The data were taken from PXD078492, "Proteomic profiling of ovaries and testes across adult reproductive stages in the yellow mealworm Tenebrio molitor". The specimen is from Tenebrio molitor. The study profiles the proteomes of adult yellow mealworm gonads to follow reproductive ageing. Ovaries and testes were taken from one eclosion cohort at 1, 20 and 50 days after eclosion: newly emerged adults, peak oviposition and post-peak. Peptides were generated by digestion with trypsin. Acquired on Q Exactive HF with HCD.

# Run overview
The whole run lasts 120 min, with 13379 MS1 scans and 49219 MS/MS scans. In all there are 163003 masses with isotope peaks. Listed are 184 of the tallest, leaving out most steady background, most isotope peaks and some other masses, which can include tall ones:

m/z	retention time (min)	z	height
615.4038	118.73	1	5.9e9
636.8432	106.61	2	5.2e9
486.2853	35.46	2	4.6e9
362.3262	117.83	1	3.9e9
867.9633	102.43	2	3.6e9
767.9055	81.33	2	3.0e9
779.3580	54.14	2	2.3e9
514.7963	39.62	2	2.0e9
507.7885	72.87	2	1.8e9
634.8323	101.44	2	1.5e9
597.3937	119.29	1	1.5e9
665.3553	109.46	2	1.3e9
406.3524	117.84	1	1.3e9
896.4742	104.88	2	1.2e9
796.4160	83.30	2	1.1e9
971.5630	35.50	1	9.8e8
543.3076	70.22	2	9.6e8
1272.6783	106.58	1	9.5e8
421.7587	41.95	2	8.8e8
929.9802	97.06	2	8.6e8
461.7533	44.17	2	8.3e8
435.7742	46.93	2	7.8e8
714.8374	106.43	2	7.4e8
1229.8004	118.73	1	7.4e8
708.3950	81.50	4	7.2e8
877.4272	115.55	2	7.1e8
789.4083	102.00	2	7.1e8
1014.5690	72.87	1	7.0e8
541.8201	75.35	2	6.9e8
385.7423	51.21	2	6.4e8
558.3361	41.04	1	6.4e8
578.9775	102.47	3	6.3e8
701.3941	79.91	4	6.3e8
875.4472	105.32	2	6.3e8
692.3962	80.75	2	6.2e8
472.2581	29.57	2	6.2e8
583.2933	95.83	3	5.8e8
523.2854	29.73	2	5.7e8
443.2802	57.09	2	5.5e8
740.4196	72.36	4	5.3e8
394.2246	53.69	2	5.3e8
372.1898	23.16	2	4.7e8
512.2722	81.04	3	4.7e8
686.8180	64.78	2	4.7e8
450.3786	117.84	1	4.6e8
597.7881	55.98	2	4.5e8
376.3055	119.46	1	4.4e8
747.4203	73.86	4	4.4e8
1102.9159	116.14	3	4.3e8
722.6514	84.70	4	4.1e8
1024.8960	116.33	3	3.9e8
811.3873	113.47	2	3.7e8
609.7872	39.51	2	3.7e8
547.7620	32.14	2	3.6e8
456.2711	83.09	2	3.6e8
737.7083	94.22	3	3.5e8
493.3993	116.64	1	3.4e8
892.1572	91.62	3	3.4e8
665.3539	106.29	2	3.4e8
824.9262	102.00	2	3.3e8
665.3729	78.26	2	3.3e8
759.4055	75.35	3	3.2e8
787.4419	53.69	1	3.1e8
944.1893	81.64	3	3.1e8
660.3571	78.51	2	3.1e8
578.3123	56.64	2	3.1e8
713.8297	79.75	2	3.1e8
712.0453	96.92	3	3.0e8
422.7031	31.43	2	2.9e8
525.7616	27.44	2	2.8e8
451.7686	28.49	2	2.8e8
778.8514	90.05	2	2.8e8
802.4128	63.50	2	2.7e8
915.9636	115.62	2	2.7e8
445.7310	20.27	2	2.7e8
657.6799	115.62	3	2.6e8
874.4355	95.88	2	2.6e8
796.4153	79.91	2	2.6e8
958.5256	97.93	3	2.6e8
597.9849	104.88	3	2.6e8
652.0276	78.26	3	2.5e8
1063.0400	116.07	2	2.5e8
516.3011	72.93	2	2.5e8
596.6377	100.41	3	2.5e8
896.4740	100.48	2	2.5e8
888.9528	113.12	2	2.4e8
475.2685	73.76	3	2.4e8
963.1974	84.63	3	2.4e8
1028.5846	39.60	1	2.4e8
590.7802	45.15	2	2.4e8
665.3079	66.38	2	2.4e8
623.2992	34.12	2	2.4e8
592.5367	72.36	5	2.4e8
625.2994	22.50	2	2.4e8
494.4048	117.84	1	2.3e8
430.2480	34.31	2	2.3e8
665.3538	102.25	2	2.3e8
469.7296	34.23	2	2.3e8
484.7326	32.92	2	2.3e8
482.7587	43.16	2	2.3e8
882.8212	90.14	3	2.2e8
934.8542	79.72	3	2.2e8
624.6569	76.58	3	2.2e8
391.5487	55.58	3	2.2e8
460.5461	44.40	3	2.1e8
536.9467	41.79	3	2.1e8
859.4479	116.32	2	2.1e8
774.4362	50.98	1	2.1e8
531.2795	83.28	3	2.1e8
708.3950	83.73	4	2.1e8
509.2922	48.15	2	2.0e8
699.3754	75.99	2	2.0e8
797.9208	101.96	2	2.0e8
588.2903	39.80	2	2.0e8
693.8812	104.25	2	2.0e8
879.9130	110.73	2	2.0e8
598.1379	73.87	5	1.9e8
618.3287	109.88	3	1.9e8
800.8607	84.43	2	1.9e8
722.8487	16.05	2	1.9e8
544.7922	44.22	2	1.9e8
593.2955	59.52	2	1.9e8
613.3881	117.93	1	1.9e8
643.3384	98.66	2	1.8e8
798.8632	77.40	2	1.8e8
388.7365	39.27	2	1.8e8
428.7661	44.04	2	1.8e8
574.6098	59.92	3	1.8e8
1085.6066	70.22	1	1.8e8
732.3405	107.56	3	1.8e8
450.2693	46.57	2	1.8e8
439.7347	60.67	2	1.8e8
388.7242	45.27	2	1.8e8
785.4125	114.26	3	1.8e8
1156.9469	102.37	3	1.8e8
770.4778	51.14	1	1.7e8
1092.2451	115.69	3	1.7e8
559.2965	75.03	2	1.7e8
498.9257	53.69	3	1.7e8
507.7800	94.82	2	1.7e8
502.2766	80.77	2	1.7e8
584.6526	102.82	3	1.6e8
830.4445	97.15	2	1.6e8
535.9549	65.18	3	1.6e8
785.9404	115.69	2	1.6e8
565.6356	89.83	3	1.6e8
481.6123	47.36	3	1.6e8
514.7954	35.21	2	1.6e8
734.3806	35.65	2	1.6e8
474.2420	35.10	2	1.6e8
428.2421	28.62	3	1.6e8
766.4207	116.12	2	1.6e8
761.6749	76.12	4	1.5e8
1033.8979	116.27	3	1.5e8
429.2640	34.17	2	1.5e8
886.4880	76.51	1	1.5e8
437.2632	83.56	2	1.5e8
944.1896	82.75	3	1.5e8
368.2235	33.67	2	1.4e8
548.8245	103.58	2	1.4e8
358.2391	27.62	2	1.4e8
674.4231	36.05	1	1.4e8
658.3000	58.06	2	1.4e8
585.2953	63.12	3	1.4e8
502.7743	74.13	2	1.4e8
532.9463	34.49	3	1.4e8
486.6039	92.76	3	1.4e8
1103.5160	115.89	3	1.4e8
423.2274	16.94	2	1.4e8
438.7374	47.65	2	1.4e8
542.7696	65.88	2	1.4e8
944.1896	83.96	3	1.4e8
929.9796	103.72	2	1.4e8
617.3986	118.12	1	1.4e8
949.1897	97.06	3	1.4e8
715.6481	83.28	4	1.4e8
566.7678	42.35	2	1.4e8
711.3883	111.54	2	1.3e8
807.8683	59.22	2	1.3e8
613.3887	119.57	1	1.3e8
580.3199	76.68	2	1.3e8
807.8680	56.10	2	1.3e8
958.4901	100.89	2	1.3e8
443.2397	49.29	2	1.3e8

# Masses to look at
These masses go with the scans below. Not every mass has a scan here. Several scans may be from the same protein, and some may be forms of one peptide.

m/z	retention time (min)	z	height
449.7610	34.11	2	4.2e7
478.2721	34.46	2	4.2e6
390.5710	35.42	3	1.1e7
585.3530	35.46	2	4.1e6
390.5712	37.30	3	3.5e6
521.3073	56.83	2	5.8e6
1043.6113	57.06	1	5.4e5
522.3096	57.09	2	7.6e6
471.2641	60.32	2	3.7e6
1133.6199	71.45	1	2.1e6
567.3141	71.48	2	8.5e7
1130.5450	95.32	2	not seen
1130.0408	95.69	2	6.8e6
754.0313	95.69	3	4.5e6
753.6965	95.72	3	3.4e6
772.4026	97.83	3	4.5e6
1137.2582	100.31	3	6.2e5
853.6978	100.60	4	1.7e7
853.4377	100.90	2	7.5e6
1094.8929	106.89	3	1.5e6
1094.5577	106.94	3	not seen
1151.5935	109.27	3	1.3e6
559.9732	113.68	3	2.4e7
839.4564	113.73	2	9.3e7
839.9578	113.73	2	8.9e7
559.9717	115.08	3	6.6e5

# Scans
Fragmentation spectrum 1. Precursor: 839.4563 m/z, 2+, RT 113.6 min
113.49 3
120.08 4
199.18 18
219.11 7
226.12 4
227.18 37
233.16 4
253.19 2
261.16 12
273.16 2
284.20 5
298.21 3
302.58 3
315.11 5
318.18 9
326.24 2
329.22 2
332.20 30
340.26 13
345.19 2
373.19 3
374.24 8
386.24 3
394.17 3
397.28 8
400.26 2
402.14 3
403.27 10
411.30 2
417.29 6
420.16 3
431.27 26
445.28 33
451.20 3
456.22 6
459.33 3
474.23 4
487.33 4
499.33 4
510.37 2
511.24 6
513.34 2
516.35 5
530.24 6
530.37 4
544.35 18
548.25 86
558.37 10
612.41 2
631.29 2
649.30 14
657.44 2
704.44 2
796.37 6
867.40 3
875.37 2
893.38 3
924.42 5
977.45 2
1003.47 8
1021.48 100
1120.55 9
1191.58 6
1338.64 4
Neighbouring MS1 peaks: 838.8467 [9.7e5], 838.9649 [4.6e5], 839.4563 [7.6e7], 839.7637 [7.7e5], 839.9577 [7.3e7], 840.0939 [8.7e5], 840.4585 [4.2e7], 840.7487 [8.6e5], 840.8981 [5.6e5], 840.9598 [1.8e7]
Proposed sequence: IIIFAVPGAFTPGC(+57.02)SK (99%)
From: Peroxiredoxin-5 (GEV33_002862, A0A8J6HSB9)
Identified fragments:
- 120.08: imm. F
- 199.18: a(2)+
- 219.11: FA internal
- 226.12: PGA internal
- 227.18: b(2)+
- 233.16: IF-CO internal
- 261.16: IF internal
- 315.11: PGC(+57.02) internal
- 318.18: FAV internal
- 332.20: IFA internal
- 340.26: b(3)+
- 373.19: PGAF internal
- 374.24: IIF internal
- 394.17: y(3)+
- 402.14: PGC(+57.02)S internal
- 431.27: IFAV internal
- 445.28: IIFA internal
- 451.20: y(4)+
- 459.33: a(4)+
- 474.23: PGAFT internal
- 487.33: b(4)+
- 511.24: y(10)++
- 530.24: y(5)-H2O+
- 530.37: a(5)+
- 548.25: y(5)+
- 558.37: b(5)+
- 631.29: y(6)-H2O+
- 649.30: y(6)+
- 657.44: b(6)+
- 796.37: y(7)+
- 867.40: y(8)+
- 924.42: y(9)+
- 1003.47: y(10)-H2O+
- 1021.48: y(10)+
- 1120.55: y(11)+
- 1191.58: y(12)+
- 1338.64: y(13)+

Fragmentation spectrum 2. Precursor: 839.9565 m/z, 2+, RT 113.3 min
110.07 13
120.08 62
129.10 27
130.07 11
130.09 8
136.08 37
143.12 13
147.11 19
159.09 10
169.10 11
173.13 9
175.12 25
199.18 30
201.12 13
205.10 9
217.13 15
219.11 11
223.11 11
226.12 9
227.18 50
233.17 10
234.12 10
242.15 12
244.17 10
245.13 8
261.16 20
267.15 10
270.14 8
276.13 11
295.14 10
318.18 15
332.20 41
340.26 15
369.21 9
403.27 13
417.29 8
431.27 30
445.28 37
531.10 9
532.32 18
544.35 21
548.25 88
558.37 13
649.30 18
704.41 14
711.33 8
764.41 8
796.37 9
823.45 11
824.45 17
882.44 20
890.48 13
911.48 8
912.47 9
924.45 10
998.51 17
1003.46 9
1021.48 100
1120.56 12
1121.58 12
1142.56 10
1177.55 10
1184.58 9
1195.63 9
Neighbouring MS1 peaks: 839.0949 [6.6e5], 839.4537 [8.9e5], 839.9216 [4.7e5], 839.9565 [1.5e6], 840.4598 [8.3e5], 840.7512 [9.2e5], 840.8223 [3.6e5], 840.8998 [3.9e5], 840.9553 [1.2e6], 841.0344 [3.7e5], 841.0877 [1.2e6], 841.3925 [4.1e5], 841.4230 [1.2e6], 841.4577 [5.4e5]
Proposed sequence: IIIFAVPGAFTPGC(+57.02)SK isolated at M+1 (99%)
From: Peroxiredoxin-5 (GEV33_002862, A0A8J6HSB9)
Identified fragments:
- 120.08: imm. F
- 129.10: y(1)-H2O+
- 130.09: y(1)-NH3+
- 147.11: y(1)+
- 199.18: a(2)+
- 226.12: PGA internal
- 227.18: b(2)+
- 276.13: GAF internal
- 318.18: FAV internal
- 332.20: IFA internal
- 340.26: b(3)+
- 431.27: IFAV internal
- 445.28: IIFA internal
- 548.25: y(5)+
- 558.37: b(5)+
- 649.30: y(6)+
- 796.37: y(7)+
- 1003.46: y(10)-H2O+
- 1021.48: y(10)+

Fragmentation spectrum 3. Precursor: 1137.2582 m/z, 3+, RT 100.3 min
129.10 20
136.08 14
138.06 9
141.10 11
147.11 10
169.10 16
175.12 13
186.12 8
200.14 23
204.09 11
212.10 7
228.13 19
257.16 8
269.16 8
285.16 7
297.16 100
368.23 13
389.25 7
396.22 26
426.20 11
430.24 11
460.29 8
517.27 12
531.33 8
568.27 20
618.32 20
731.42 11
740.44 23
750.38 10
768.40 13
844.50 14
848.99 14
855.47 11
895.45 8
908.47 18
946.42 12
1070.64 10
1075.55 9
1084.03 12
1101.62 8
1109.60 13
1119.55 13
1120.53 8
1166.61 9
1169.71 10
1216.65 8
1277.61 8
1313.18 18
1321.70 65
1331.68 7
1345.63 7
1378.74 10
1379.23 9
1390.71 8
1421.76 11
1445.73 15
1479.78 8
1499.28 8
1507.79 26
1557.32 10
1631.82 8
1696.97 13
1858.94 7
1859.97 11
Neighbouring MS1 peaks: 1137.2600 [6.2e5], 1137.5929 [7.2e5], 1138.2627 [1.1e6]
Proposed sequence: PAQVGDSLPNVDLYEDSPTNKVNLAQLAANKK (90%)
From: Peroxiredoxin-5 (GEV33_002862, A0A8J6HSB9)
Identified fragments:
- 129.10: y(1)-H2O+
- 136.08: imm. Y
- 141.10: a(2)+
- 147.11: y(1)+
- 169.10: b(2)+
- 200.14: QV-CO internal
- 212.10: PN internal
- 228.13: QV internal
- 269.16: a(3)+
- 285.16: QVG internal
- 297.16: b(3)+
- 368.23: a(4)+
- 389.25: y(3)+
- 396.22: b(4)+
- 426.20: PNVD internal
- 460.29: y(4)+
- 531.33: y(5)+
- 568.27: b(6)+
- 750.38: b(8)-H2O+
- 768.40: b(8)+
- 848.99: y(16)++
- 1070.64: y(10)+
- 1166.61: y(21)++
- 1169.71: y(11)+
- 1313.18: y(24)-NH3++
- 1321.70: y(24)++
- 1421.76: y(26)++
- 1499.28: y(28)-NH3++
- 1507.79: y(28)++
- 1557.32: y(29)++
- 1696.97: y(16)+

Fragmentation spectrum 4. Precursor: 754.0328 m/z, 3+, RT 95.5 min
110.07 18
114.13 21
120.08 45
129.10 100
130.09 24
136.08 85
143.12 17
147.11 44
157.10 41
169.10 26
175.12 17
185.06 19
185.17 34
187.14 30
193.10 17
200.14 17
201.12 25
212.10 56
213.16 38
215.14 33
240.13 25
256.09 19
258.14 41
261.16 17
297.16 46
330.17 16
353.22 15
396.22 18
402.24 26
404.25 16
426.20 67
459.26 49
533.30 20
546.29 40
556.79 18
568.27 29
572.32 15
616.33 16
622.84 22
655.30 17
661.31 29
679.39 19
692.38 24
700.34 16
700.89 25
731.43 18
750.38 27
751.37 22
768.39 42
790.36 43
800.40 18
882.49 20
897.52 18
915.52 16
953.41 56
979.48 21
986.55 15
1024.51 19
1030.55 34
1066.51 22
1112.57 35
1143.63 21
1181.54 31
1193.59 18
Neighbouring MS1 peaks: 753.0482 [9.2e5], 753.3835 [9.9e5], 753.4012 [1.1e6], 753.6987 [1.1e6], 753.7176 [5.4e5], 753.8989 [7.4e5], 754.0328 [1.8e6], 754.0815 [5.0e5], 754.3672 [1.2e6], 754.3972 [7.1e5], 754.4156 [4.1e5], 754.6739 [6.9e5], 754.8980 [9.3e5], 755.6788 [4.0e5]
Proposed sequence: PAQVGDSLPNVDLYEDSPTNK isolated at M+1 (99%)
From: Peroxiredoxin-5 (GEV33_002862, A0A8J6HSB9)
Identified fragments:
- 129.10: y(1)-H2O+
- 130.09: y(1)-NH3+
- 136.08: imm. Y
- 147.11: y(1)+
- 169.10: b(2)+
- 261.16: y(2)+
- 297.16: b(3)+
- 396.22: b(4)+
- 426.20: PNVD internal
- 459.26: y(4)+
- 546.29: y(5)+
- 568.27: b(6)+
- 655.30: b(7)+
- 661.31: y(6)+
- 750.38: b(8)-H2O+
- 751.37: b(8)-NH3+
- 768.39: b(8)+
- 790.36: y(7)+
- 953.41: y(8)+
- 979.48: b(10)+
- 1066.51: y(9)+
- 1181.54: y(10)+
- 1193.59: b(12)+

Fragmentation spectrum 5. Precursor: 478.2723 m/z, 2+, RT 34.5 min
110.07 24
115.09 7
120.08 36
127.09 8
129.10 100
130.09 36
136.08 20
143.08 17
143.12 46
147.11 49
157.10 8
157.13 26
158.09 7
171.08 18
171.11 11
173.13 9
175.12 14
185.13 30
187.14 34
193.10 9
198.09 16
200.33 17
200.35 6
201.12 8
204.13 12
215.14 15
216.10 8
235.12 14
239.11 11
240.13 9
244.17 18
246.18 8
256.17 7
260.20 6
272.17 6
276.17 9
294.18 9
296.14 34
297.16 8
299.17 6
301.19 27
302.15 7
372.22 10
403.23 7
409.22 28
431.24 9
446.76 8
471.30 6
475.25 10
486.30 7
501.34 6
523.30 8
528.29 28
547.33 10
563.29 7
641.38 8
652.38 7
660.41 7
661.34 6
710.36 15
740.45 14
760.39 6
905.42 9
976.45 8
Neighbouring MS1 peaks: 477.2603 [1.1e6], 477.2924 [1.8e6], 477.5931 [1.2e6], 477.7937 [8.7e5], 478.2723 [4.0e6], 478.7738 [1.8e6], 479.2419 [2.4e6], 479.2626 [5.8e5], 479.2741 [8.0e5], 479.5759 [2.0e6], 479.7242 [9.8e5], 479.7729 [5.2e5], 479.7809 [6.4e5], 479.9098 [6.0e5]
Proposed sequence: TH(+57.02)LPGFVK (45%); (+57.02)-THLPGFVK (20%)
From: Peroxiredoxin-5 (GEV33_002862, A0A8J6HSB9), if the peptide is right
Identified fragments for the leading candidate:
- 110.07: imm. H
- 120.08: imm. F
- 129.10: y(1)-H2O+
- 130.09: y(1)-NH3+
- 147.11: y(1)+
- 246.18: y(2)+
- 296.14: b(2)+
- 302.15: PGF internal
- 409.22: b(3)+
- 547.33: y(5)+
- 563.29: b(5)+
- 660.41: y(6)+
- 710.36: b(6)+

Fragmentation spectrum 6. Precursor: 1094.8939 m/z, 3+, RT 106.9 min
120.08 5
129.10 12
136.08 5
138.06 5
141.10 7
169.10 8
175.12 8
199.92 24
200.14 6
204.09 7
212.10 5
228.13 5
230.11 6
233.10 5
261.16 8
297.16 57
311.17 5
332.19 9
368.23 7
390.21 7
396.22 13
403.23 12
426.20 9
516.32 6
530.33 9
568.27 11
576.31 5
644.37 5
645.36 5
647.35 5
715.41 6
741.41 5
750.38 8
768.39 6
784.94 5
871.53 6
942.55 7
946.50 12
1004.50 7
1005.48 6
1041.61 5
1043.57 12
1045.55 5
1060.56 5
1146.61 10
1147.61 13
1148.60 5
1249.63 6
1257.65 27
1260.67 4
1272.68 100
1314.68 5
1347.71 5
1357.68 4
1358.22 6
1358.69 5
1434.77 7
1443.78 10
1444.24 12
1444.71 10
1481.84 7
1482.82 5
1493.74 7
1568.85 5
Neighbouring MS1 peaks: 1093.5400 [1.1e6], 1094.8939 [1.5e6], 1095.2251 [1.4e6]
Proposed sequence: PAQVGDSLPNVDLYEDSPTNKVNLAQLAANK isolated at M+1 (99%)
From: Peroxiredoxin-5 (GEV33_002862, A0A8J6HSB9)
Identified fragments:
- 129.10: y(1)-H2O+
- 136.08: imm. Y
- 141.10: a(2)+
- 169.10: b(2)+
- 261.16: y(2)+
- 297.16: b(3)+
- 311.17: PNV internal
- 332.19: y(3)+
- 368.23: a(4)+
- 396.22: b(4)+
- 403.23: y(4)+
- 426.20: PNVD internal
- 516.32: y(5)+
- 568.27: b(6)+
- 644.37: y(6)+
- 715.41: y(7)+
- 741.41: y(14)++
- 750.38: b(8)-H2O+
- 768.39: b(8)+
- 784.94: y(15)++
- 942.55: y(9)+
- 1041.61: y(10)+
- 1257.65: y(23)++
- 1481.84: y(14)+
- 1568.85: y(15)+

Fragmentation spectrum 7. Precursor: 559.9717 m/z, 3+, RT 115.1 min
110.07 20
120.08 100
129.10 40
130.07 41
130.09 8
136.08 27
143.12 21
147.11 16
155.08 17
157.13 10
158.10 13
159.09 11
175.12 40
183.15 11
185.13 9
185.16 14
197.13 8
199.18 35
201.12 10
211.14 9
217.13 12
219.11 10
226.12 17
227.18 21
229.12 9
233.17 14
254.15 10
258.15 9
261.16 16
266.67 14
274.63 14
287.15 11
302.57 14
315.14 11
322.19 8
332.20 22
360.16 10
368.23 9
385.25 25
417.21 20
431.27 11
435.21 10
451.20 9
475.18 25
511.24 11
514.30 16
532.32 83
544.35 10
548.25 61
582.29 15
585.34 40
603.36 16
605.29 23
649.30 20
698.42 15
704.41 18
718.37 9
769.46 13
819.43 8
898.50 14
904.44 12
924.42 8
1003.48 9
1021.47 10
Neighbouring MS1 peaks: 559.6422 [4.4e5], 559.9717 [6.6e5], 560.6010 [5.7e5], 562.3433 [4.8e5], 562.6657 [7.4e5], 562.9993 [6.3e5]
Same neutral mass as scan 1, at another charge. The peaks in common include scan 1's b(2)+, y(4)+, y(5)+, y(6)+, y(9)+, y(10)+ and y(10)++.
Proposed sequence: IIIFAVPGAFTPGC(+57.02)SK (90%)
From: Peroxiredoxin-5 (GEV33_002862, A0A8J6HSB9)
Identified fragments:
- 120.08: imm. F
- 129.10: y(1)-H2O+
- 130.09: y(1)-NH3+
- 147.11: y(1)+
- 199.18: a(2)+
- 226.12: PGA internal
- 227.18: b(2)+
- 254.15: VPG internal
- 274.63: y(5)++
- 332.20: IFA internal
- 417.21: AFTP internal
- 431.27: IFAV internal
- 451.20: y(4)+
- 511.24: y(10)++
- 548.25: y(5)+
- 649.30: y(6)+
- 924.42: y(9)+
- 1021.47: y(10)+

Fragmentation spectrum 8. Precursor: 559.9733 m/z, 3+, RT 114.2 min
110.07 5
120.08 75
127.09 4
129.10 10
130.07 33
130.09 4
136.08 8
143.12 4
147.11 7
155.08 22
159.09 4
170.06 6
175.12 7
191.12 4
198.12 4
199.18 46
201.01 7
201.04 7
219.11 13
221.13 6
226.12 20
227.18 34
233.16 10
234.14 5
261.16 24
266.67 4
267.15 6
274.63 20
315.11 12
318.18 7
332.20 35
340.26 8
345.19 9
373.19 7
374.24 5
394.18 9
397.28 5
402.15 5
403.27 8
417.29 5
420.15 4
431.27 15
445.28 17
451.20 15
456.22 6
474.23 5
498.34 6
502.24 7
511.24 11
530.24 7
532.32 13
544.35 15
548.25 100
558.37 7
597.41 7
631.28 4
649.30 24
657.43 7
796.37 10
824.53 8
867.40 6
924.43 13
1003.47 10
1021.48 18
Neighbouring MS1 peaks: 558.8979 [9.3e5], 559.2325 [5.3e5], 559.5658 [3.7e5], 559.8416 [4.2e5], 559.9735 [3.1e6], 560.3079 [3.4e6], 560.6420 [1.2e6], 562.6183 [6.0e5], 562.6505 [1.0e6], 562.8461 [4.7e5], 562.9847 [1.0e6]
The same neutral mass as scan 1, in a different charge state. Recurring here: scan 1's y(4)+, y(5)+, y(6)+, y(7)+, y(8)+, y(9)+, y(10)+ and y(10)++.
Proposed sequence: IIIFAVPGAFTPGC(+57.02)SK (99%)
From: Peroxiredoxin-5 (GEV33_002862, A0A8J6HSB9)
Identified fragments:
- 120.08: imm. F
- 127.09: PG-CO internal
- 129.10: y(1)-H2O+
- 130.09: y(1)-NH3+
- 147.11: y(1)+
- 155.08: PG internal
- 191.12: FA-CO internal
- 199.18: a(2)+
- 219.11: FA internal
- 226.12: PGA internal
- 227.18: b(2)+
- 233.16: IF-CO internal
- 234.14: y(2)+
- 261.16: IF internal
- 274.63: y(5)++
- 315.11: PGC(+57.02) internal
- 318.18: FAV internal
- 332.20: IFA internal
- 340.26: b(3)+
- 373.19: PGAF internal
- 374.24: IIF internal
- 394.18: y(3)+
- 402.15: PGC(+57.02)S internal
- 431.27: IFAV internal
- 445.28: IIFA internal
- 451.20: y(4)+
- 474.23: PGAFT internal
- 502.24: y(10)-H2O++
- 511.24: y(10)++
- 530.24: y(5)-H2O+
- 548.25: y(5)+
- 558.37: b(5)+
- 631.28: y(6)-H2O+
- 649.30: y(6)+
- 657.43: b(6)+
- 796.37: y(7)+
- 867.40: y(8)+
- 924.43: y(9)+
- 1003.47: y(10)-H2O+
- 1021.48: y(10)+

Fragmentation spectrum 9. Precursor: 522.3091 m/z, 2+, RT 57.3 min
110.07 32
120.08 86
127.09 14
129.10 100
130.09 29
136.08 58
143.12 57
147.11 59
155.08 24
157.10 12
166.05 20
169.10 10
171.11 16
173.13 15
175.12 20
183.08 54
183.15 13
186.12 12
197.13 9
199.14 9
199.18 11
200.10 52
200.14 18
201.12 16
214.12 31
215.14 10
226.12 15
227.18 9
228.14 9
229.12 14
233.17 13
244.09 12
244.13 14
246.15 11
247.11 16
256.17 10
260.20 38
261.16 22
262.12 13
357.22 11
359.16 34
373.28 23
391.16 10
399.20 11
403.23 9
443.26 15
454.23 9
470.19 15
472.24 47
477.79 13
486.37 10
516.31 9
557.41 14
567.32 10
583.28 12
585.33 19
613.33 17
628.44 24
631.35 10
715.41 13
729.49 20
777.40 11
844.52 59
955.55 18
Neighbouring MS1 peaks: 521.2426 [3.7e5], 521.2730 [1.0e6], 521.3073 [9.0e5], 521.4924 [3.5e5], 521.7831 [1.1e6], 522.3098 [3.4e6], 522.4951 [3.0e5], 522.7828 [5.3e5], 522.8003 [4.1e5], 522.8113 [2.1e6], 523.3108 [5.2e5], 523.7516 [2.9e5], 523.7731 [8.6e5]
Proposed sequence: VNLAQLAANK isolated at M+2 (90%)
From: Peroxiredoxin-5 (GEV33_002862, A0A8J6HSB9)
Identified fragments:
- 129.10: y(1)-H2O+
- 130.09: y(1)-NH3+
- 147.11: y(1)+
- 186.12: a(2)+
- 214.12: b(2)+
- 244.13: y(2)-NH3+
- 261.16: y(2)+
- 403.23: y(4)+
- 516.31: y(5)+
- 715.41: y(7)+

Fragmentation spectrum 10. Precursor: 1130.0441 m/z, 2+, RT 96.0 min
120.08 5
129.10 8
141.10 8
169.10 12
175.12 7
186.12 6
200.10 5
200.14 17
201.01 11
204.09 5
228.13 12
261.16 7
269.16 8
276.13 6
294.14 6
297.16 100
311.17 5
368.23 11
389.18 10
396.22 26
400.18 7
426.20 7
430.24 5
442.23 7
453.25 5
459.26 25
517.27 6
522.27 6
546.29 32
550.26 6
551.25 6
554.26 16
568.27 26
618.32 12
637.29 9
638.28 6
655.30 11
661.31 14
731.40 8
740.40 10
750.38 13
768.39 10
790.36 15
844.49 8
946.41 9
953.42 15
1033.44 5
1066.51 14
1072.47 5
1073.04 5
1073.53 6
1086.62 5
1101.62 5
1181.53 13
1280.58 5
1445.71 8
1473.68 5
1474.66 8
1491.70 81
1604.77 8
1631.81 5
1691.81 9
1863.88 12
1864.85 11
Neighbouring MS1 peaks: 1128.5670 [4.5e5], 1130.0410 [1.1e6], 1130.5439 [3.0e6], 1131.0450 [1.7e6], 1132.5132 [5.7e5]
Compared with scan 3, the neutral mass is about 1150.68 Da lighter. Recurring here: scan 3's b(2)+, b(3)+, b(4)+, b(6)+ and b(8)+. Moved by the same mass: that scan's y(16)+ to 546.29 (y(5)+ here).
Proposed sequence: PAQVGDSLPNVDLYEDSPTNK (99%)
From: Peroxiredoxin-5 (GEV33_002862, A0A8J6HSB9)
Identified fragments:
- 129.10: y(1)-H2O+
- 141.10: a(2)+
- 169.10: b(2)+
- 200.10: AQ internal
- 200.14: QV-CO internal
- 228.13: QV internal
- 261.16: y(2)+
- 269.16: a(3)+
- 297.16: b(3)+
- 311.17: PNV internal
- 368.23: a(4)+
- 396.22: b(4)+
- 400.18: QVGD internal
- 426.20: PNVD internal
- 442.23: y(4)-NH3+
- 453.25: b(5)+
- 459.26: y(4)+
- 546.29: y(5)+
- 550.26: b(6)-H2O+
- 551.25: b(6)-NH3+
- 568.27: b(6)+
- 637.29: b(7)-H2O+
- 655.30: b(7)+
- 661.31: y(6)+
- 740.40: a(8)+
- 750.38: b(8)-H2O+
- 768.39: b(8)+
- 790.36: y(7)+
- 953.42: y(8)+
- 1066.51: y(9)+
- 1181.53: y(10)+
- 1473.68: y(13)-H2O+
- 1474.66: y(13)-NH3+
- 1491.70: y(13)+
- 1604.77: y(14)+
- 1691.81: y(15)+

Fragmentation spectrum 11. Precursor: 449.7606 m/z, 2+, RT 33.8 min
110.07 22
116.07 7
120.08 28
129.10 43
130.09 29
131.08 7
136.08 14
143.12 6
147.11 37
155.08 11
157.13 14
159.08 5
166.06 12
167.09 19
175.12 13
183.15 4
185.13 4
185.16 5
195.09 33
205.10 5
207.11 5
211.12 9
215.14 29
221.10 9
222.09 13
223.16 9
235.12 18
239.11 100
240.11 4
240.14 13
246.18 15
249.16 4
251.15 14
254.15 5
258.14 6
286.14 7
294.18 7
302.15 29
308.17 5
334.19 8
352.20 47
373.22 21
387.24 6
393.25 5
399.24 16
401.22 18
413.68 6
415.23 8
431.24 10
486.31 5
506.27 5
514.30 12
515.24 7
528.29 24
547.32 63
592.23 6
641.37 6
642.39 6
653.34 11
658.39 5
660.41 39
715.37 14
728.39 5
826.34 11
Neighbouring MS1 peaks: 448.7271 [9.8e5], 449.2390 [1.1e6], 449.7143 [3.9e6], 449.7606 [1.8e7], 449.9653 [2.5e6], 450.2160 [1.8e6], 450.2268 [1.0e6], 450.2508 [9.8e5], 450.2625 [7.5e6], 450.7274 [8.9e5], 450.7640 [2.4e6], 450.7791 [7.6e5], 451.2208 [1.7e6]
Proposed sequence: THLPGFVK (99%)
From: Peroxiredoxin-5 (GEV33_002862, A0A8J6HSB9)
Identified fragments:
- 110.07: imm. H
- 120.08: imm. F
- 129.10: y(1)-H2O+
- 130.09: y(1)-NH3+
- 147.11: y(1)+
- 155.08: PG internal
- 205.10: GF internal
- 211.12: a(2)+
- 221.10: b(2)-H2O+
- 223.16: HL-CO internal
- 239.11: b(2)+
- 246.18: y(2)+
- 251.15: HL internal
- 302.15: PGF internal
- 334.19: b(3)-H2O+
- 352.20: b(3)+
- 393.25: y(3)+
- 399.24: y(7)++
- 401.22: PGFV internal
- 415.23: LPGF internal
- 431.24: b(4)-H2O+
- 506.27: b(5)+
- 547.32: y(5)+
- 653.34: b(6)+
- 660.41: y(6)+

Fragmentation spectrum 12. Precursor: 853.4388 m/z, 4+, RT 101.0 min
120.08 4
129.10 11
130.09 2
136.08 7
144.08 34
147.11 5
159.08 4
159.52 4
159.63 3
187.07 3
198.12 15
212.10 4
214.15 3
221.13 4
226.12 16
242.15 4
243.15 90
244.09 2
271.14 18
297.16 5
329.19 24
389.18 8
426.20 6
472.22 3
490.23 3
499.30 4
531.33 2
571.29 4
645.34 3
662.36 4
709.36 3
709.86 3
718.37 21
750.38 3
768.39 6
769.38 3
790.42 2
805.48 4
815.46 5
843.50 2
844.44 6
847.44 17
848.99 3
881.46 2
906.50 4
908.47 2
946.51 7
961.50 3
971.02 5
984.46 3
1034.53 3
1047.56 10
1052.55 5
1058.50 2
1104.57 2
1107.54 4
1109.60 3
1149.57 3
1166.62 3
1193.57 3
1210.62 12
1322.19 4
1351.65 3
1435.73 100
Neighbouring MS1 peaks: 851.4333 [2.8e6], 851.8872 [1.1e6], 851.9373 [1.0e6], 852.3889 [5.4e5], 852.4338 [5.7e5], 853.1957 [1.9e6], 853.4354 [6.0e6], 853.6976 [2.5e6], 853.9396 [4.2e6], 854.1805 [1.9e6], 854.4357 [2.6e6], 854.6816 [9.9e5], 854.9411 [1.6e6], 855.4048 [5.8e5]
Relative to scan 3, this peptide measures about 0.97 Da heavier. The peaks in common include scan 3's b(3)+, b(8)+, y(1)+, y(5)+, y(16)++ and y(21)++. Moved by the same mass, divided by the ion's charge: that scan's y(24)++ to 1322.19.
Proposed sequence: PAQVGDSLPN(+0.98)VDLYEDSPTNKVNLAQLAANKK (75%); PAQVGDSLPNVDLYEDSPTNKVNLAQLAANKK isolated at M+1 (15%)
From: Peroxiredoxin-5 (GEV33_002862, A0A8J6HSB9)
Identified fragments for the leading candidate:
- 129.10: y(1)-H2O+
- 130.09: y(1)-NH3+
- 136.08: imm. Y
- 147.11: y(1)+
- 297.16: b(3)+
- 531.33: y(5)+
- 750.38: b(8)-H2O+
- 768.39: b(8)+
- 805.48: y(15)++
- 843.50: y(8)+
- 847.44: b(9)-H2O+
- 848.99: y(16)++
- 906.50: y(17)++
- 971.02: y(18)++
- 1052.55: y(19)++
- 1166.62: y(21)++
- 1322.19: y(24)++

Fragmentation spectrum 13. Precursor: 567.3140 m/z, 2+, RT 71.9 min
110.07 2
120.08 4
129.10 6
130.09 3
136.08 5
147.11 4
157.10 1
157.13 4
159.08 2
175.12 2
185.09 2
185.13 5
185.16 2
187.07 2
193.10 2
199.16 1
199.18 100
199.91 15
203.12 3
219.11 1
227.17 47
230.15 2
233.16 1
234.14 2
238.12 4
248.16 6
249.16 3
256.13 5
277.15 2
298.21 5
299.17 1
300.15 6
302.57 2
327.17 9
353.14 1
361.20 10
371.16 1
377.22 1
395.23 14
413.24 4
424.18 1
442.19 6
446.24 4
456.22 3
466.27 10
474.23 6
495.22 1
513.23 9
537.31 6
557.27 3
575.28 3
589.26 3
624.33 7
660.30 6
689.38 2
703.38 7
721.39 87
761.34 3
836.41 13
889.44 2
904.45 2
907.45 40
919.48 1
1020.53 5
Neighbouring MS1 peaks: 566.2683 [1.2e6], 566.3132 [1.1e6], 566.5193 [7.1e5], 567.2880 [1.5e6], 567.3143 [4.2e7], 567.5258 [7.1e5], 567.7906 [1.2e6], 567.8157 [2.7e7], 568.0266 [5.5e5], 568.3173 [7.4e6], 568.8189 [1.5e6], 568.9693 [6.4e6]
Proposed sequence: LLADPSAAFTK (99%)
From: Peroxiredoxin-5 (GEV33_002862, A0A8J6HSB9)
Identified fragments:
- 120.08: imm. F
- 129.10: y(1)-H2O+
- 130.09: y(1)-NH3+
- 147.11: y(1)+
- 157.10: PS-CO internal
- 157.13: LA-CO internal
- 159.08: SA internal
- 185.09: PS internal
- 185.13: LA internal
- 187.07: AD internal
- 199.18: a(2)+
- 219.11: AF internal
- 227.17: b(2)+
- 230.15: y(2)-H2O+
- 238.12: PSA-H2O internal
- 248.16: y(2)+
- 256.13: PSA internal
- 298.21: b(3)+
- 300.15: LAD internal
- 327.17: PSAA internal
- 361.20: y(7)++
- 371.16: ADPS internal
- 377.22: y(3)-H2O+
- 395.23: y(3)+
- 413.24: b(4)+
- 466.27: y(4)+
- 474.23: PSAAF internal
- 537.31: y(5)+
- 575.28: PSAAFT internal
- 624.33: y(6)+
- 703.38: y(7)-H2O+
- 721.39: y(7)+
- 836.41: y(8)+
- 889.44: y(9)-H2O+
- 907.45: y(9)+
- 1020.53: y(10)+

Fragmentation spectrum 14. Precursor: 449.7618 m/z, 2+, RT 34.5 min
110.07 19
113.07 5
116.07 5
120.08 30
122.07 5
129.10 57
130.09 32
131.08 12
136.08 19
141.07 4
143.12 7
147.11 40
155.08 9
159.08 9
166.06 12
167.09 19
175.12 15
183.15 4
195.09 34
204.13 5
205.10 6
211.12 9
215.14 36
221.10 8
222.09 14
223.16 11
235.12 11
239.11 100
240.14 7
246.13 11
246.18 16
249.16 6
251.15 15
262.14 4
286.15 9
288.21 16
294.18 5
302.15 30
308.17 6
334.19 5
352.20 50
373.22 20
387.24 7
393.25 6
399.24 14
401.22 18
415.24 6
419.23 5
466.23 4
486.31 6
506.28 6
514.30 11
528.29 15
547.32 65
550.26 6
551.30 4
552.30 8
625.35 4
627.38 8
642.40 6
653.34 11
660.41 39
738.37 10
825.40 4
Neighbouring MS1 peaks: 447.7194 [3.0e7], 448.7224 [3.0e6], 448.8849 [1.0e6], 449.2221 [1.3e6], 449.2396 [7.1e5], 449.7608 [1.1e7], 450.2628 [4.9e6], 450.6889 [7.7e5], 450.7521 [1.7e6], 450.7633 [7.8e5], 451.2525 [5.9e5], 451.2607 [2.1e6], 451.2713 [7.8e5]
Same precursor as scan 11. Shared peaks include that scan's b(3)+, b(6)+, y(1)+, y(2)+, y(3)+, y(5)+, y(6)+ and y(7)++.
Proposed sequence: THLPGFVK (99%)
From: Peroxiredoxin-5 (GEV33_002862, A0A8J6HSB9)
Identified fragments:
- 110.07: imm. H
- 120.08: imm. F
- 129.10: y(1)-H2O+
- 130.09: y(1)-NH3+
- 147.11: y(1)+
- 155.08: PG internal
- 205.10: GF internal
- 211.12: a(2)+
- 221.10: b(2)-H2O+
- 223.16: HL-CO internal
- 239.11: b(2)+
- 246.18: y(2)+
- 251.15: HL internal
- 302.15: PGF internal
- 334.19: b(3)-H2O+
- 352.20: b(3)+
- 393.25: y(3)+
- 399.24: y(7)++
- 401.22: PGFV internal
- 415.24: LPGF internal
- 547.32: y(5)+
- 625.35: a(6)+
- 653.34: b(6)+
- 660.41: y(6)+

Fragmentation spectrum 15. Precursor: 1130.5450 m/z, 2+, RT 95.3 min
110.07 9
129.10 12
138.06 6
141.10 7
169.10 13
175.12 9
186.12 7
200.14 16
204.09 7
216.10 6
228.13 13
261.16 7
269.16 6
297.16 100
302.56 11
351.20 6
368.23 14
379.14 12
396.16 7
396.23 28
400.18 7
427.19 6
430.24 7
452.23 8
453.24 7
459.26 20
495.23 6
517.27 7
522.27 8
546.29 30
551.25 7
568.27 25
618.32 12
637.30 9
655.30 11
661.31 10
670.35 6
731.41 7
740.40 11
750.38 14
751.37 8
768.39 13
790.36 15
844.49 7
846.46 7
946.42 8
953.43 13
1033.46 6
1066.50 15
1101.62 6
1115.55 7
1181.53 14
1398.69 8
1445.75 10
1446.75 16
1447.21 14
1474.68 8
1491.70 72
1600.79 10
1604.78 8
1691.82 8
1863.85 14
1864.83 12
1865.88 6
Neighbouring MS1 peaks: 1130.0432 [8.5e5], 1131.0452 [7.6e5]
Proposed sequence: PAQVGDSLPNVDLYEDSPTNK isolated at M+1 (99%)
From: Peroxiredoxin-5 (GEV33_002862, A0A8J6HSB9)
Identified fragments:
- 129.10: y(1)-H2O+
- 141.10: a(2)+
- 169.10: b(2)+
- 200.14: QV-CO internal
- 216.10: TN internal
- 228.13: QV internal
- 261.16: y(2)+
- 269.16: a(3)+
- 297.16: b(3)+
- 368.23: a(4)+
- 396.23: b(4)+
- 400.18: QVGD internal
- 453.24: b(5)+
- 459.26: y(4)+
- 546.29: y(5)+
- 551.25: b(6)-NH3+
- 568.27: b(6)+
- 637.30: b(7)-H2O+
- 655.30: b(7)+
- 661.31: y(6)+
- 750.38: b(8)-H2O+
- 751.37: b(8)-NH3+
- 768.39: b(8)+
- 790.36: y(7)+
- 953.43: y(8)+
- 1066.50: y(9)+
- 1181.53: y(10)+
- 1474.68: y(13)-NH3+
- 1491.70: y(13)+
- 1604.78: y(14)+
- 1691.82: y(15)+
- 1863.85: y(17)+

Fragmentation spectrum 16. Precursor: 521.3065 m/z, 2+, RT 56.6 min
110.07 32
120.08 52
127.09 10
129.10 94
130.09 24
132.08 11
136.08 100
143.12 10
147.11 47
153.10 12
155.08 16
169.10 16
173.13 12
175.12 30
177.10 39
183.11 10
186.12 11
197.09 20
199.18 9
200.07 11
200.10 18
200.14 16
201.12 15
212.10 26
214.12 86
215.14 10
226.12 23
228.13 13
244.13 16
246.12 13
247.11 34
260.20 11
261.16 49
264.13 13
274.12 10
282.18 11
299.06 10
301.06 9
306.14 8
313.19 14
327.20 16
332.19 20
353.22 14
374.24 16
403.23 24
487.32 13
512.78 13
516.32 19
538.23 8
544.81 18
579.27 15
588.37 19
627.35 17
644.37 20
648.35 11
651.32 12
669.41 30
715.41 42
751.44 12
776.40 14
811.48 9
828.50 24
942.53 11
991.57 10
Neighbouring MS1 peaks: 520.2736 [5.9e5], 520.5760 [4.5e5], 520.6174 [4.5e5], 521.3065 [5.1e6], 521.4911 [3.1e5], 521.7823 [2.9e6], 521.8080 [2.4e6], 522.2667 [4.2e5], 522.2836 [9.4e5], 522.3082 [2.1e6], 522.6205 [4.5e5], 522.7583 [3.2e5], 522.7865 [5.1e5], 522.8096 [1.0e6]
Proposed sequence: VNLAQLAANK (99%)
From: Peroxiredoxin-5 (GEV33_002862, A0A8J6HSB9)
Identified fragments:
- 129.10: y(1)-H2O+
- 130.09: y(1)-NH3+
- 147.11: y(1)+
- 186.12: a(2)+
- 197.09: b(2)-NH3+
- 214.12: b(2)+
- 244.13: y(2)-NH3+
- 261.16: y(2)+
- 313.19: LAQ internal
- 327.20: b(3)+
- 332.19: y(3)+
- 403.23: y(4)+
- 516.32: y(5)+
- 627.35: y(6)-NH3+
- 644.37: y(6)+
- 715.41: y(7)+
- 828.50: y(8)+
- 942.53: y(9)+

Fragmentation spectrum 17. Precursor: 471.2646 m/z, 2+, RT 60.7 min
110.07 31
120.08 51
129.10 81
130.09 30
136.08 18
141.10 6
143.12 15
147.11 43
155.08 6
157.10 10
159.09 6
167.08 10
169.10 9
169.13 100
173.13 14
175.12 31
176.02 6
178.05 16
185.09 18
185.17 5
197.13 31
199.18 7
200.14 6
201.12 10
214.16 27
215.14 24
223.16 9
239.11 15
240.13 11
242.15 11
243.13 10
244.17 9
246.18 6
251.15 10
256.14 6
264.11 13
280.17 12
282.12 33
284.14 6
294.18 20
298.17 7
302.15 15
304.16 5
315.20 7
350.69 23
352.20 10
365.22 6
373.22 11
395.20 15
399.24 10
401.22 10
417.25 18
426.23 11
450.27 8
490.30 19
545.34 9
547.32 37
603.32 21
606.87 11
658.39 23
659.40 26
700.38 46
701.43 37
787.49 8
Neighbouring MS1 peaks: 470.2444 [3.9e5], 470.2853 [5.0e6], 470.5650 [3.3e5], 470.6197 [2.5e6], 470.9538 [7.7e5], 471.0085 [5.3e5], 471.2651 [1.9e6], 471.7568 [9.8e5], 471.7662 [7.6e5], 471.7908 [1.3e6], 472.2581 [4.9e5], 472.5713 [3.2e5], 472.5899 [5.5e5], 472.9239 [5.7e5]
Relative to scan 14, this peptide measures about 43.01 Da heavier. Recurring here: that scan's y(1)+, y(2)+, y(5)+ and y(7)++. Moved by the same mass: scan 14's b(2)+ to 282.12, b(3)+ to 395.20.
Proposed sequence: (+43.01)-THLPGFVK (90%)
From: Peroxiredoxin-5 (GEV33_002862, A0A8J6HSB9)
Identified fragments:
- 110.07: imm. H
- 120.08: imm. F
- 129.10: y(1)-H2O+
- 130.09: y(1)-NH3+
- 147.11: y(1)+
- 246.18: y(2)+
- 264.11: b(2)-H2O+
- 282.12: b(2)+
- 302.15: PGF internal
- 395.20: b(3)+
- 399.24: y(7)++
- 401.22: PGFV internal
- 450.27: y(4)+
- 547.32: y(5)+

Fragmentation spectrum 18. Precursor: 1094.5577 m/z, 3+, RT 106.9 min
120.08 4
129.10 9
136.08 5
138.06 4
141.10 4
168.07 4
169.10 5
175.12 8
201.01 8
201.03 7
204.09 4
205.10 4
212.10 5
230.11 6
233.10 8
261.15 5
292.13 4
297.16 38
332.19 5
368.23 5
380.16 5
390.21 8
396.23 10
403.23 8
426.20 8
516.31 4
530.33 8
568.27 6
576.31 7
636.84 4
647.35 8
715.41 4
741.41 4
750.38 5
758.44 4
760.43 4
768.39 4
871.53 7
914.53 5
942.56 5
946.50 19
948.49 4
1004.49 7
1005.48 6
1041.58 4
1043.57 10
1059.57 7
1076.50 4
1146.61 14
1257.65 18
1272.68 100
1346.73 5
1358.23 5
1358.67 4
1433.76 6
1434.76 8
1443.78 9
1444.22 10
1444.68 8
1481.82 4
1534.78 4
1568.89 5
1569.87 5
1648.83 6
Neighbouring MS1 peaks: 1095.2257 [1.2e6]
Against scan 3, the neutral mass is about 128.10 Da lighter. Recurring here: scan 3's b(2)+, b(3)+, b(4)+, b(6)+ and b(8)+. Shifted by that mass, divided by the ion's charge: scan 3's y(3)+ to 261.15 (y(2)+ here), y(4)+ to 332.19 (y(3)+ here), y(5)+ to 403.23 (y(4)+ here), y(16)+ to 1568.89 (y(15)+ here), y(24)++ to 1257.65 (y(23)++ here).
Proposed sequence: PAQVGDSLPNVDLYEDSPTNKVNLAQLAANK (90%)
From: Peroxiredoxin-5 (GEV33_002862, A0A8J6HSB9)
Identified fragments:
- 129.10: y(1)-H2O+
- 136.08: imm. Y
- 141.10: a(2)+
- 169.10: b(2)+
- 261.15: y(2)+
- 297.16: b(3)+
- 332.19: y(3)+
- 368.23: a(4)+
- 396.23: b(4)+
- 403.23: y(4)+
- 426.20: PNVD internal
- 516.31: y(5)+
- 568.27: b(6)+
- 715.41: y(7)+
- 750.38: b(8)-H2O+
- 768.39: b(8)+
- 1257.65: y(23)++
- 1568.89: y(15)+

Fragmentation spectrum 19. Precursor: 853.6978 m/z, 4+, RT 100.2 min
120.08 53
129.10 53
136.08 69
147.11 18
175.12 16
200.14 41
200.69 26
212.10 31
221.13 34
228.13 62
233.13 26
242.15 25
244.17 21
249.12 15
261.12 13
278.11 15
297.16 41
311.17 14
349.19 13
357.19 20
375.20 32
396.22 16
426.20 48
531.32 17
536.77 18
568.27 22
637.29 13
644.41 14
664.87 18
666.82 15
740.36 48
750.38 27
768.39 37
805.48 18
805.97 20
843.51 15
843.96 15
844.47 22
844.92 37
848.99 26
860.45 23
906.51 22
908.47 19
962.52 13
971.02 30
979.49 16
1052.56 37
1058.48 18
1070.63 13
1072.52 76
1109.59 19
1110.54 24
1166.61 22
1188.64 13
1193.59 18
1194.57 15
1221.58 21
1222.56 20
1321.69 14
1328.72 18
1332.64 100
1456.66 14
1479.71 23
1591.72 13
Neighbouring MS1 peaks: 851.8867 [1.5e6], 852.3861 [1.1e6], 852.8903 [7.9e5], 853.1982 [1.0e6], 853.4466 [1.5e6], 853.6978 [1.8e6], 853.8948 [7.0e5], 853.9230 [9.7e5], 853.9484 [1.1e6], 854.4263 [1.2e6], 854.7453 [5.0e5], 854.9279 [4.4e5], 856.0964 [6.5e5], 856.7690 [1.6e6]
Proposed sequence: PAQVGDSLPNVDLYEDSPTNKVNLAQLAANKK isolated at M+2 (99%)
From: Peroxiredoxin-5 (GEV33_002862, A0A8J6HSB9)
Identified fragments:
- 129.10: y(1)-H2O+
- 136.08: imm. Y
- 147.11: y(1)+
- 297.16: b(3)+
- 311.17: PNV internal
- 396.22: b(4)+
- 426.20: PNVD internal
- 531.32: y(5)+
- 568.27: b(6)+
- 637.29: b(7)-H2O+
- 644.41: y(6)+
- 750.38: b(8)-H2O+
- 768.39: b(8)+
- 805.48: y(15)++
- 843.51: y(8)+
- 848.99: y(16)++
- 906.51: y(17)++
- 962.52: y(18)-NH3++
- 971.02: y(18)++
- 979.49: b(10)+
- 1052.56: y(19)++
- 1070.63: y(10)+
- 1166.61: y(21)++
- 1193.59: b(12)+
- 1321.69: y(24)++

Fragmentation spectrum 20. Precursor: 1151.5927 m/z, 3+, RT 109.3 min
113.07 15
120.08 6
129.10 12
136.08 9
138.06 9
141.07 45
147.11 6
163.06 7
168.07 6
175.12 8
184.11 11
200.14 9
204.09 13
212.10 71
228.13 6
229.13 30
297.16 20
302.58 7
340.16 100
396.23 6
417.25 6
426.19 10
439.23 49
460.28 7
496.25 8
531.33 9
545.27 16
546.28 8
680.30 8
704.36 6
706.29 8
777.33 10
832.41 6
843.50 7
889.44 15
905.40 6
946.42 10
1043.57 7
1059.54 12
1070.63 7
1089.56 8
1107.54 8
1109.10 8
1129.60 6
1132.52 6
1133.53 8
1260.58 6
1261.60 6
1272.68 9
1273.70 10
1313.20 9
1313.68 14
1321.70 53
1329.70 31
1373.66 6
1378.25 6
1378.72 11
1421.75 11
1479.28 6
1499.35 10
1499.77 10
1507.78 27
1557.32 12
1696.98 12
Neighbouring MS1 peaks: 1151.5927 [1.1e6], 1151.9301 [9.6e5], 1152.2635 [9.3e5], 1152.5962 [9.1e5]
Proposed sequence: (+43.01)-PAQVGDSLPNVDLYEDSPTNKVNLAQLAANKK (40%)
From: Peroxiredoxin-5 (GEV33_002862, A0A8J6HSB9), if the peptide is right
Identified fragments:
- 113.07: a(1)+
- 129.10: y(1)-H2O+
- 136.08: imm. Y
- 141.07: b(1)+
- 147.11: y(1)+
- 184.11: a(2)+
- 200.14: QV-CO internal
- 212.10: b(2)+
- 228.13: QV internal
- 340.16: b(3)+
- 439.23: b(4)+
- 460.28: y(4)+
- 496.25: b(5)+
- 531.33: y(5)+
- 680.30: b(7)-H2O+
- 843.50: y(8)+
- 1070.63: y(10)+
- 1109.10: y(20)++
- 1133.53: b(21)-H2O++
- 1321.70: y(24)++
- 1378.25: y(25)++
- 1421.75: y(26)++
- 1479.28: y(27)++
- 1507.78: y(28)++
- 1557.32: y(29)++
- 1696.98: y(16)+

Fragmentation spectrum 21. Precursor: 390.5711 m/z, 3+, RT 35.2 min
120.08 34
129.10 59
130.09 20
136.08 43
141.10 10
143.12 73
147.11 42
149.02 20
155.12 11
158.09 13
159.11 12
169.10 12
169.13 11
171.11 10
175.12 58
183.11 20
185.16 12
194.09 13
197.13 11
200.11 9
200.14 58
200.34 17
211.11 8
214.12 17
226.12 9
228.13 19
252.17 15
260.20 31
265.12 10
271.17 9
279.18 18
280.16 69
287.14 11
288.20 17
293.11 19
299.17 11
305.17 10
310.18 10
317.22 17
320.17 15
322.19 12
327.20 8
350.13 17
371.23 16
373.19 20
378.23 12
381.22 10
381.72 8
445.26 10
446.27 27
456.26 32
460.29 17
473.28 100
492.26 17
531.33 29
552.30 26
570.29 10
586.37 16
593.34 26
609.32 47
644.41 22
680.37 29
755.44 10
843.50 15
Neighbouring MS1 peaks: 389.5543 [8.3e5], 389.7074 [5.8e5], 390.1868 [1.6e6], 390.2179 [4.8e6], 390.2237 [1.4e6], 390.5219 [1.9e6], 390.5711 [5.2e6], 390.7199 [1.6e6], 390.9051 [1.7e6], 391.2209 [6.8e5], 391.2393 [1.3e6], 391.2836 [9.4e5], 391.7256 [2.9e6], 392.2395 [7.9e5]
Against scan 16, this peptide measures about 128.09 Da heavier. Recurring here: scan 16's b(2)+, b(3)+ and y(1)+. Moved by the same mass: that scan's y(3)+ to 460.29 (y(4)+ here), y(4)+ to 531.33 (y(5)+ here), y(5)+ to 644.41 (y(6)+ here), y(7)+ to 843.50 (y(8)+ here).
Proposed sequence: VNLAQLAANKK (90%)
From: Peroxiredoxin-5 (GEV33_002862, A0A8J6HSB9)
Identified fragments:
- 129.10: y(1)-H2O+
- 130.09: y(1)-NH3+
- 147.11: y(1)+
- 214.12: b(2)+
- 310.18: b(3)-NH3+
- 327.20: b(3)+
- 378.23: y(7)-NH3++
- 460.29: y(4)+
- 531.33: y(5)+
- 644.41: y(6)+
- 755.44: y(7)-NH3+
- 843.50: y(8)+

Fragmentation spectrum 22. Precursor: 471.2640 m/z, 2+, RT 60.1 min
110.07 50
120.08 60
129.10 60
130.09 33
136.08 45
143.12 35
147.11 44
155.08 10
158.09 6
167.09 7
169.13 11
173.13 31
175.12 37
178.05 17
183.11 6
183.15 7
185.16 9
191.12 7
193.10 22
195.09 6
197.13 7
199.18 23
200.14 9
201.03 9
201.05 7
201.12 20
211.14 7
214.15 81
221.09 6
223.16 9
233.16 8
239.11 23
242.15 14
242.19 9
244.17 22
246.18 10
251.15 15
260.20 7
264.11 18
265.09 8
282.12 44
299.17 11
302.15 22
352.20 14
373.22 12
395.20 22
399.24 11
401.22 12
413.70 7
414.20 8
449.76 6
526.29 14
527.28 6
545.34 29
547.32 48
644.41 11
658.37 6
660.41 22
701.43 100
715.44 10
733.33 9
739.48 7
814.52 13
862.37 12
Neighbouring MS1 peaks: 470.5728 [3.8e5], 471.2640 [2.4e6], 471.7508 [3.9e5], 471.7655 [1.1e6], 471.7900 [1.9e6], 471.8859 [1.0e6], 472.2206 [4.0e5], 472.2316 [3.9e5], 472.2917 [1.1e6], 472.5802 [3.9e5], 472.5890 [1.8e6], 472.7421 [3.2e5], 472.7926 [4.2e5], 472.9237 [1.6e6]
Same precursor as scan 17. Shared peaks include scan 17's b(2)+, b(3)+, y(1)+, y(2)+, y(5)+ and y(7)++.
Proposed sequence: (+43.01)-THLPGFVK (85%)
From: Peroxiredoxin-5 (GEV33_002862, A0A8J6HSB9)
Identified fragments:
- 110.07: imm. H
- 120.08: imm. F
- 129.10: y(1)-H2O+
- 130.09: y(1)-NH3+
- 147.11: y(1)+
- 246.18: y(2)+
- 264.11: b(2)-H2O+
- 282.12: b(2)+
- 302.15: PGF internal
- 395.20: b(3)+
- 399.24: y(7)++
- 401.22: PGFV internal
- 547.32: y(5)+
- 660.41: y(6)+

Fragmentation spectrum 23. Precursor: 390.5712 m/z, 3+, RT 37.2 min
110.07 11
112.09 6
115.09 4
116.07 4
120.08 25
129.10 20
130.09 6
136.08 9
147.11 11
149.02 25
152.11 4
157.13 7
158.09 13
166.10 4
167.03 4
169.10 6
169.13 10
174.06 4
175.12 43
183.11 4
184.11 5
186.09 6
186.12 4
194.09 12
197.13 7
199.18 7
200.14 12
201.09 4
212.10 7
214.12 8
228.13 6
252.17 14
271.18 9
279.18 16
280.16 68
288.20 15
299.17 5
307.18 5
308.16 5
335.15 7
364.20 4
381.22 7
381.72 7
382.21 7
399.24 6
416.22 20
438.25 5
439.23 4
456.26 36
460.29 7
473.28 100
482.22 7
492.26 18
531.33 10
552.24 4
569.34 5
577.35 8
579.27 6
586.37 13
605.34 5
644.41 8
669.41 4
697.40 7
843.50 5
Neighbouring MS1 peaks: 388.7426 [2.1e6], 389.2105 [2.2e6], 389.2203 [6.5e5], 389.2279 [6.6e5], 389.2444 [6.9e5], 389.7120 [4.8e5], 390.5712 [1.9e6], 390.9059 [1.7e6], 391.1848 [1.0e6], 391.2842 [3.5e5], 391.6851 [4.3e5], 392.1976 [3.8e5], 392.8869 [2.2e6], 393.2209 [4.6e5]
Same precursor as scan 21, but 2 min later. The peaks in common include that scan's b(2)+, y(1)+, y(4)+, y(5)+, y(6)+ and y(8)+.
Proposed sequence: VNLAQLAANKK (90%)
From: Peroxiredoxin-5 (GEV33_002862, A0A8J6HSB9)
Identified fragments:
- 129.10: y(1)-H2O+
- 130.09: y(1)-NH3+
- 147.11: y(1)+
- 186.12: a(2)+
- 214.12: b(2)+
- 460.29: y(4)+
- 531.33: y(5)+
- 644.41: y(6)+
- 843.50: y(8)+

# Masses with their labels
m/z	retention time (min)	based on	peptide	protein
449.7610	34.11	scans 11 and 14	THLPGFVK	Peroxiredoxin-5 (A0A8J6HSB9)
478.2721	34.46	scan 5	TH(+57.02)LPGFVK (only a guess)	Peroxiredoxin-5 (A0A8J6HSB9), if the peptide is right
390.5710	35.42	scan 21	VNLAQLAANKK	Peroxiredoxin-5 (A0A8J6HSB9)
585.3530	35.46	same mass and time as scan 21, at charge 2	VNLAQLAANKK	Peroxiredoxin-5 (A0A8J6HSB9)
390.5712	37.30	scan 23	VNLAQLAANKK	Peroxiredoxin-5 (A0A8J6HSB9)
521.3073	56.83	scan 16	VNLAQLAANK	Peroxiredoxin-5 (A0A8J6HSB9)
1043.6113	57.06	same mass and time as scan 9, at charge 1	VNLAQLAANK isolated at M+2	Peroxiredoxin-5 (A0A8J6HSB9)
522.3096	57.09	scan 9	VNLAQLAANK isolated at M+2	Peroxiredoxin-5 (A0A8J6HSB9)
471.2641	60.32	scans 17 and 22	(+43.01)-THLPGFVK	Peroxiredoxin-5 (A0A8J6HSB9)
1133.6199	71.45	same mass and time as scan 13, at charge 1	LLADPSAAFTK	Peroxiredoxin-5 (A0A8J6HSB9)
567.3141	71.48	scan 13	LLADPSAAFTK	Peroxiredoxin-5 (A0A8J6HSB9)
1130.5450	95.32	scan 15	PAQVGDSLPNVDLYEDSPTNK isolated at M+1	Peroxiredoxin-5 (A0A8J6HSB9)
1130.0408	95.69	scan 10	PAQVGDSLPNVDLYEDSPTNK	Peroxiredoxin-5 (A0A8J6HSB9)
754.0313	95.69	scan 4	PAQVGDSLPNVDLYEDSPTNK isolated at M+1	Peroxiredoxin-5 (A0A8J6HSB9)
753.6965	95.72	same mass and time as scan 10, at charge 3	PAQVGDSLPNVDLYEDSPTNK	Peroxiredoxin-5 (A0A8J6HSB9)
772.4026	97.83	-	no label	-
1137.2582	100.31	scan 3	PAQVGDSLPNVDLYEDSPTNKVNLAQLAANKK	Peroxiredoxin-5 (A0A8J6HSB9)
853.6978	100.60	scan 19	PAQVGDSLPNVDLYEDSPTNKVNLAQLAANKK isolated at M+2	Peroxiredoxin-5 (A0A8J6HSB9)
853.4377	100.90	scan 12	PAQVGDSLPN(+0.98)VDLYEDSPTNKVNLAQLAANKK (uncertain)	Peroxiredoxin-5 (A0A8J6HSB9)
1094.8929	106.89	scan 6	PAQVGDSLPNVDLYEDSPTNKVNLAQLAANK isolated at M+1	Peroxiredoxin-5 (A0A8J6HSB9)
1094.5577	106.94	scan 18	PAQVGDSLPNVDLYEDSPTNKVNLAQLAANK	Peroxiredoxin-5 (A0A8J6HSB9)
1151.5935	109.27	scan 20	(+43.01)-PAQVGDSLPNVDLYEDSPTNKVNLAQLAANKK (only a guess)	Peroxiredoxin-5 (A0A8J6HSB9), if the peptide is right
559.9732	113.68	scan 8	IIIFAVPGAFTPGC(+57.02)SK	Peroxiredoxin-5 (A0A8J6HSB9)
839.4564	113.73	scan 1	IIIFAVPGAFTPGC(+57.02)SK	Peroxiredoxin-5 (A0A8J6HSB9)
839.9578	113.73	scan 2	IIIFAVPGAFTPGC(+57.02)SK isolated at M+1	Peroxiredoxin-5 (A0A8J6HSB9)
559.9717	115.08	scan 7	IIIFAVPGAFTPGC(+57.02)SK	Peroxiredoxin-5 (A0A8J6HSB9)

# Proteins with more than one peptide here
- Scans 1, 2, 3, 4, 6, 7, 8, 9, 10, 11, 12, 13, 14, 15, 16, 17, 18, 19, 21, 22 and 23: 8 peptides of Peroxiredoxin-5 (GEV33_002862, A0A8J6HSB9). These scans cover residues 2-57 and 96-106 of its 156 residues. Scans 5 and 20 may belong here too.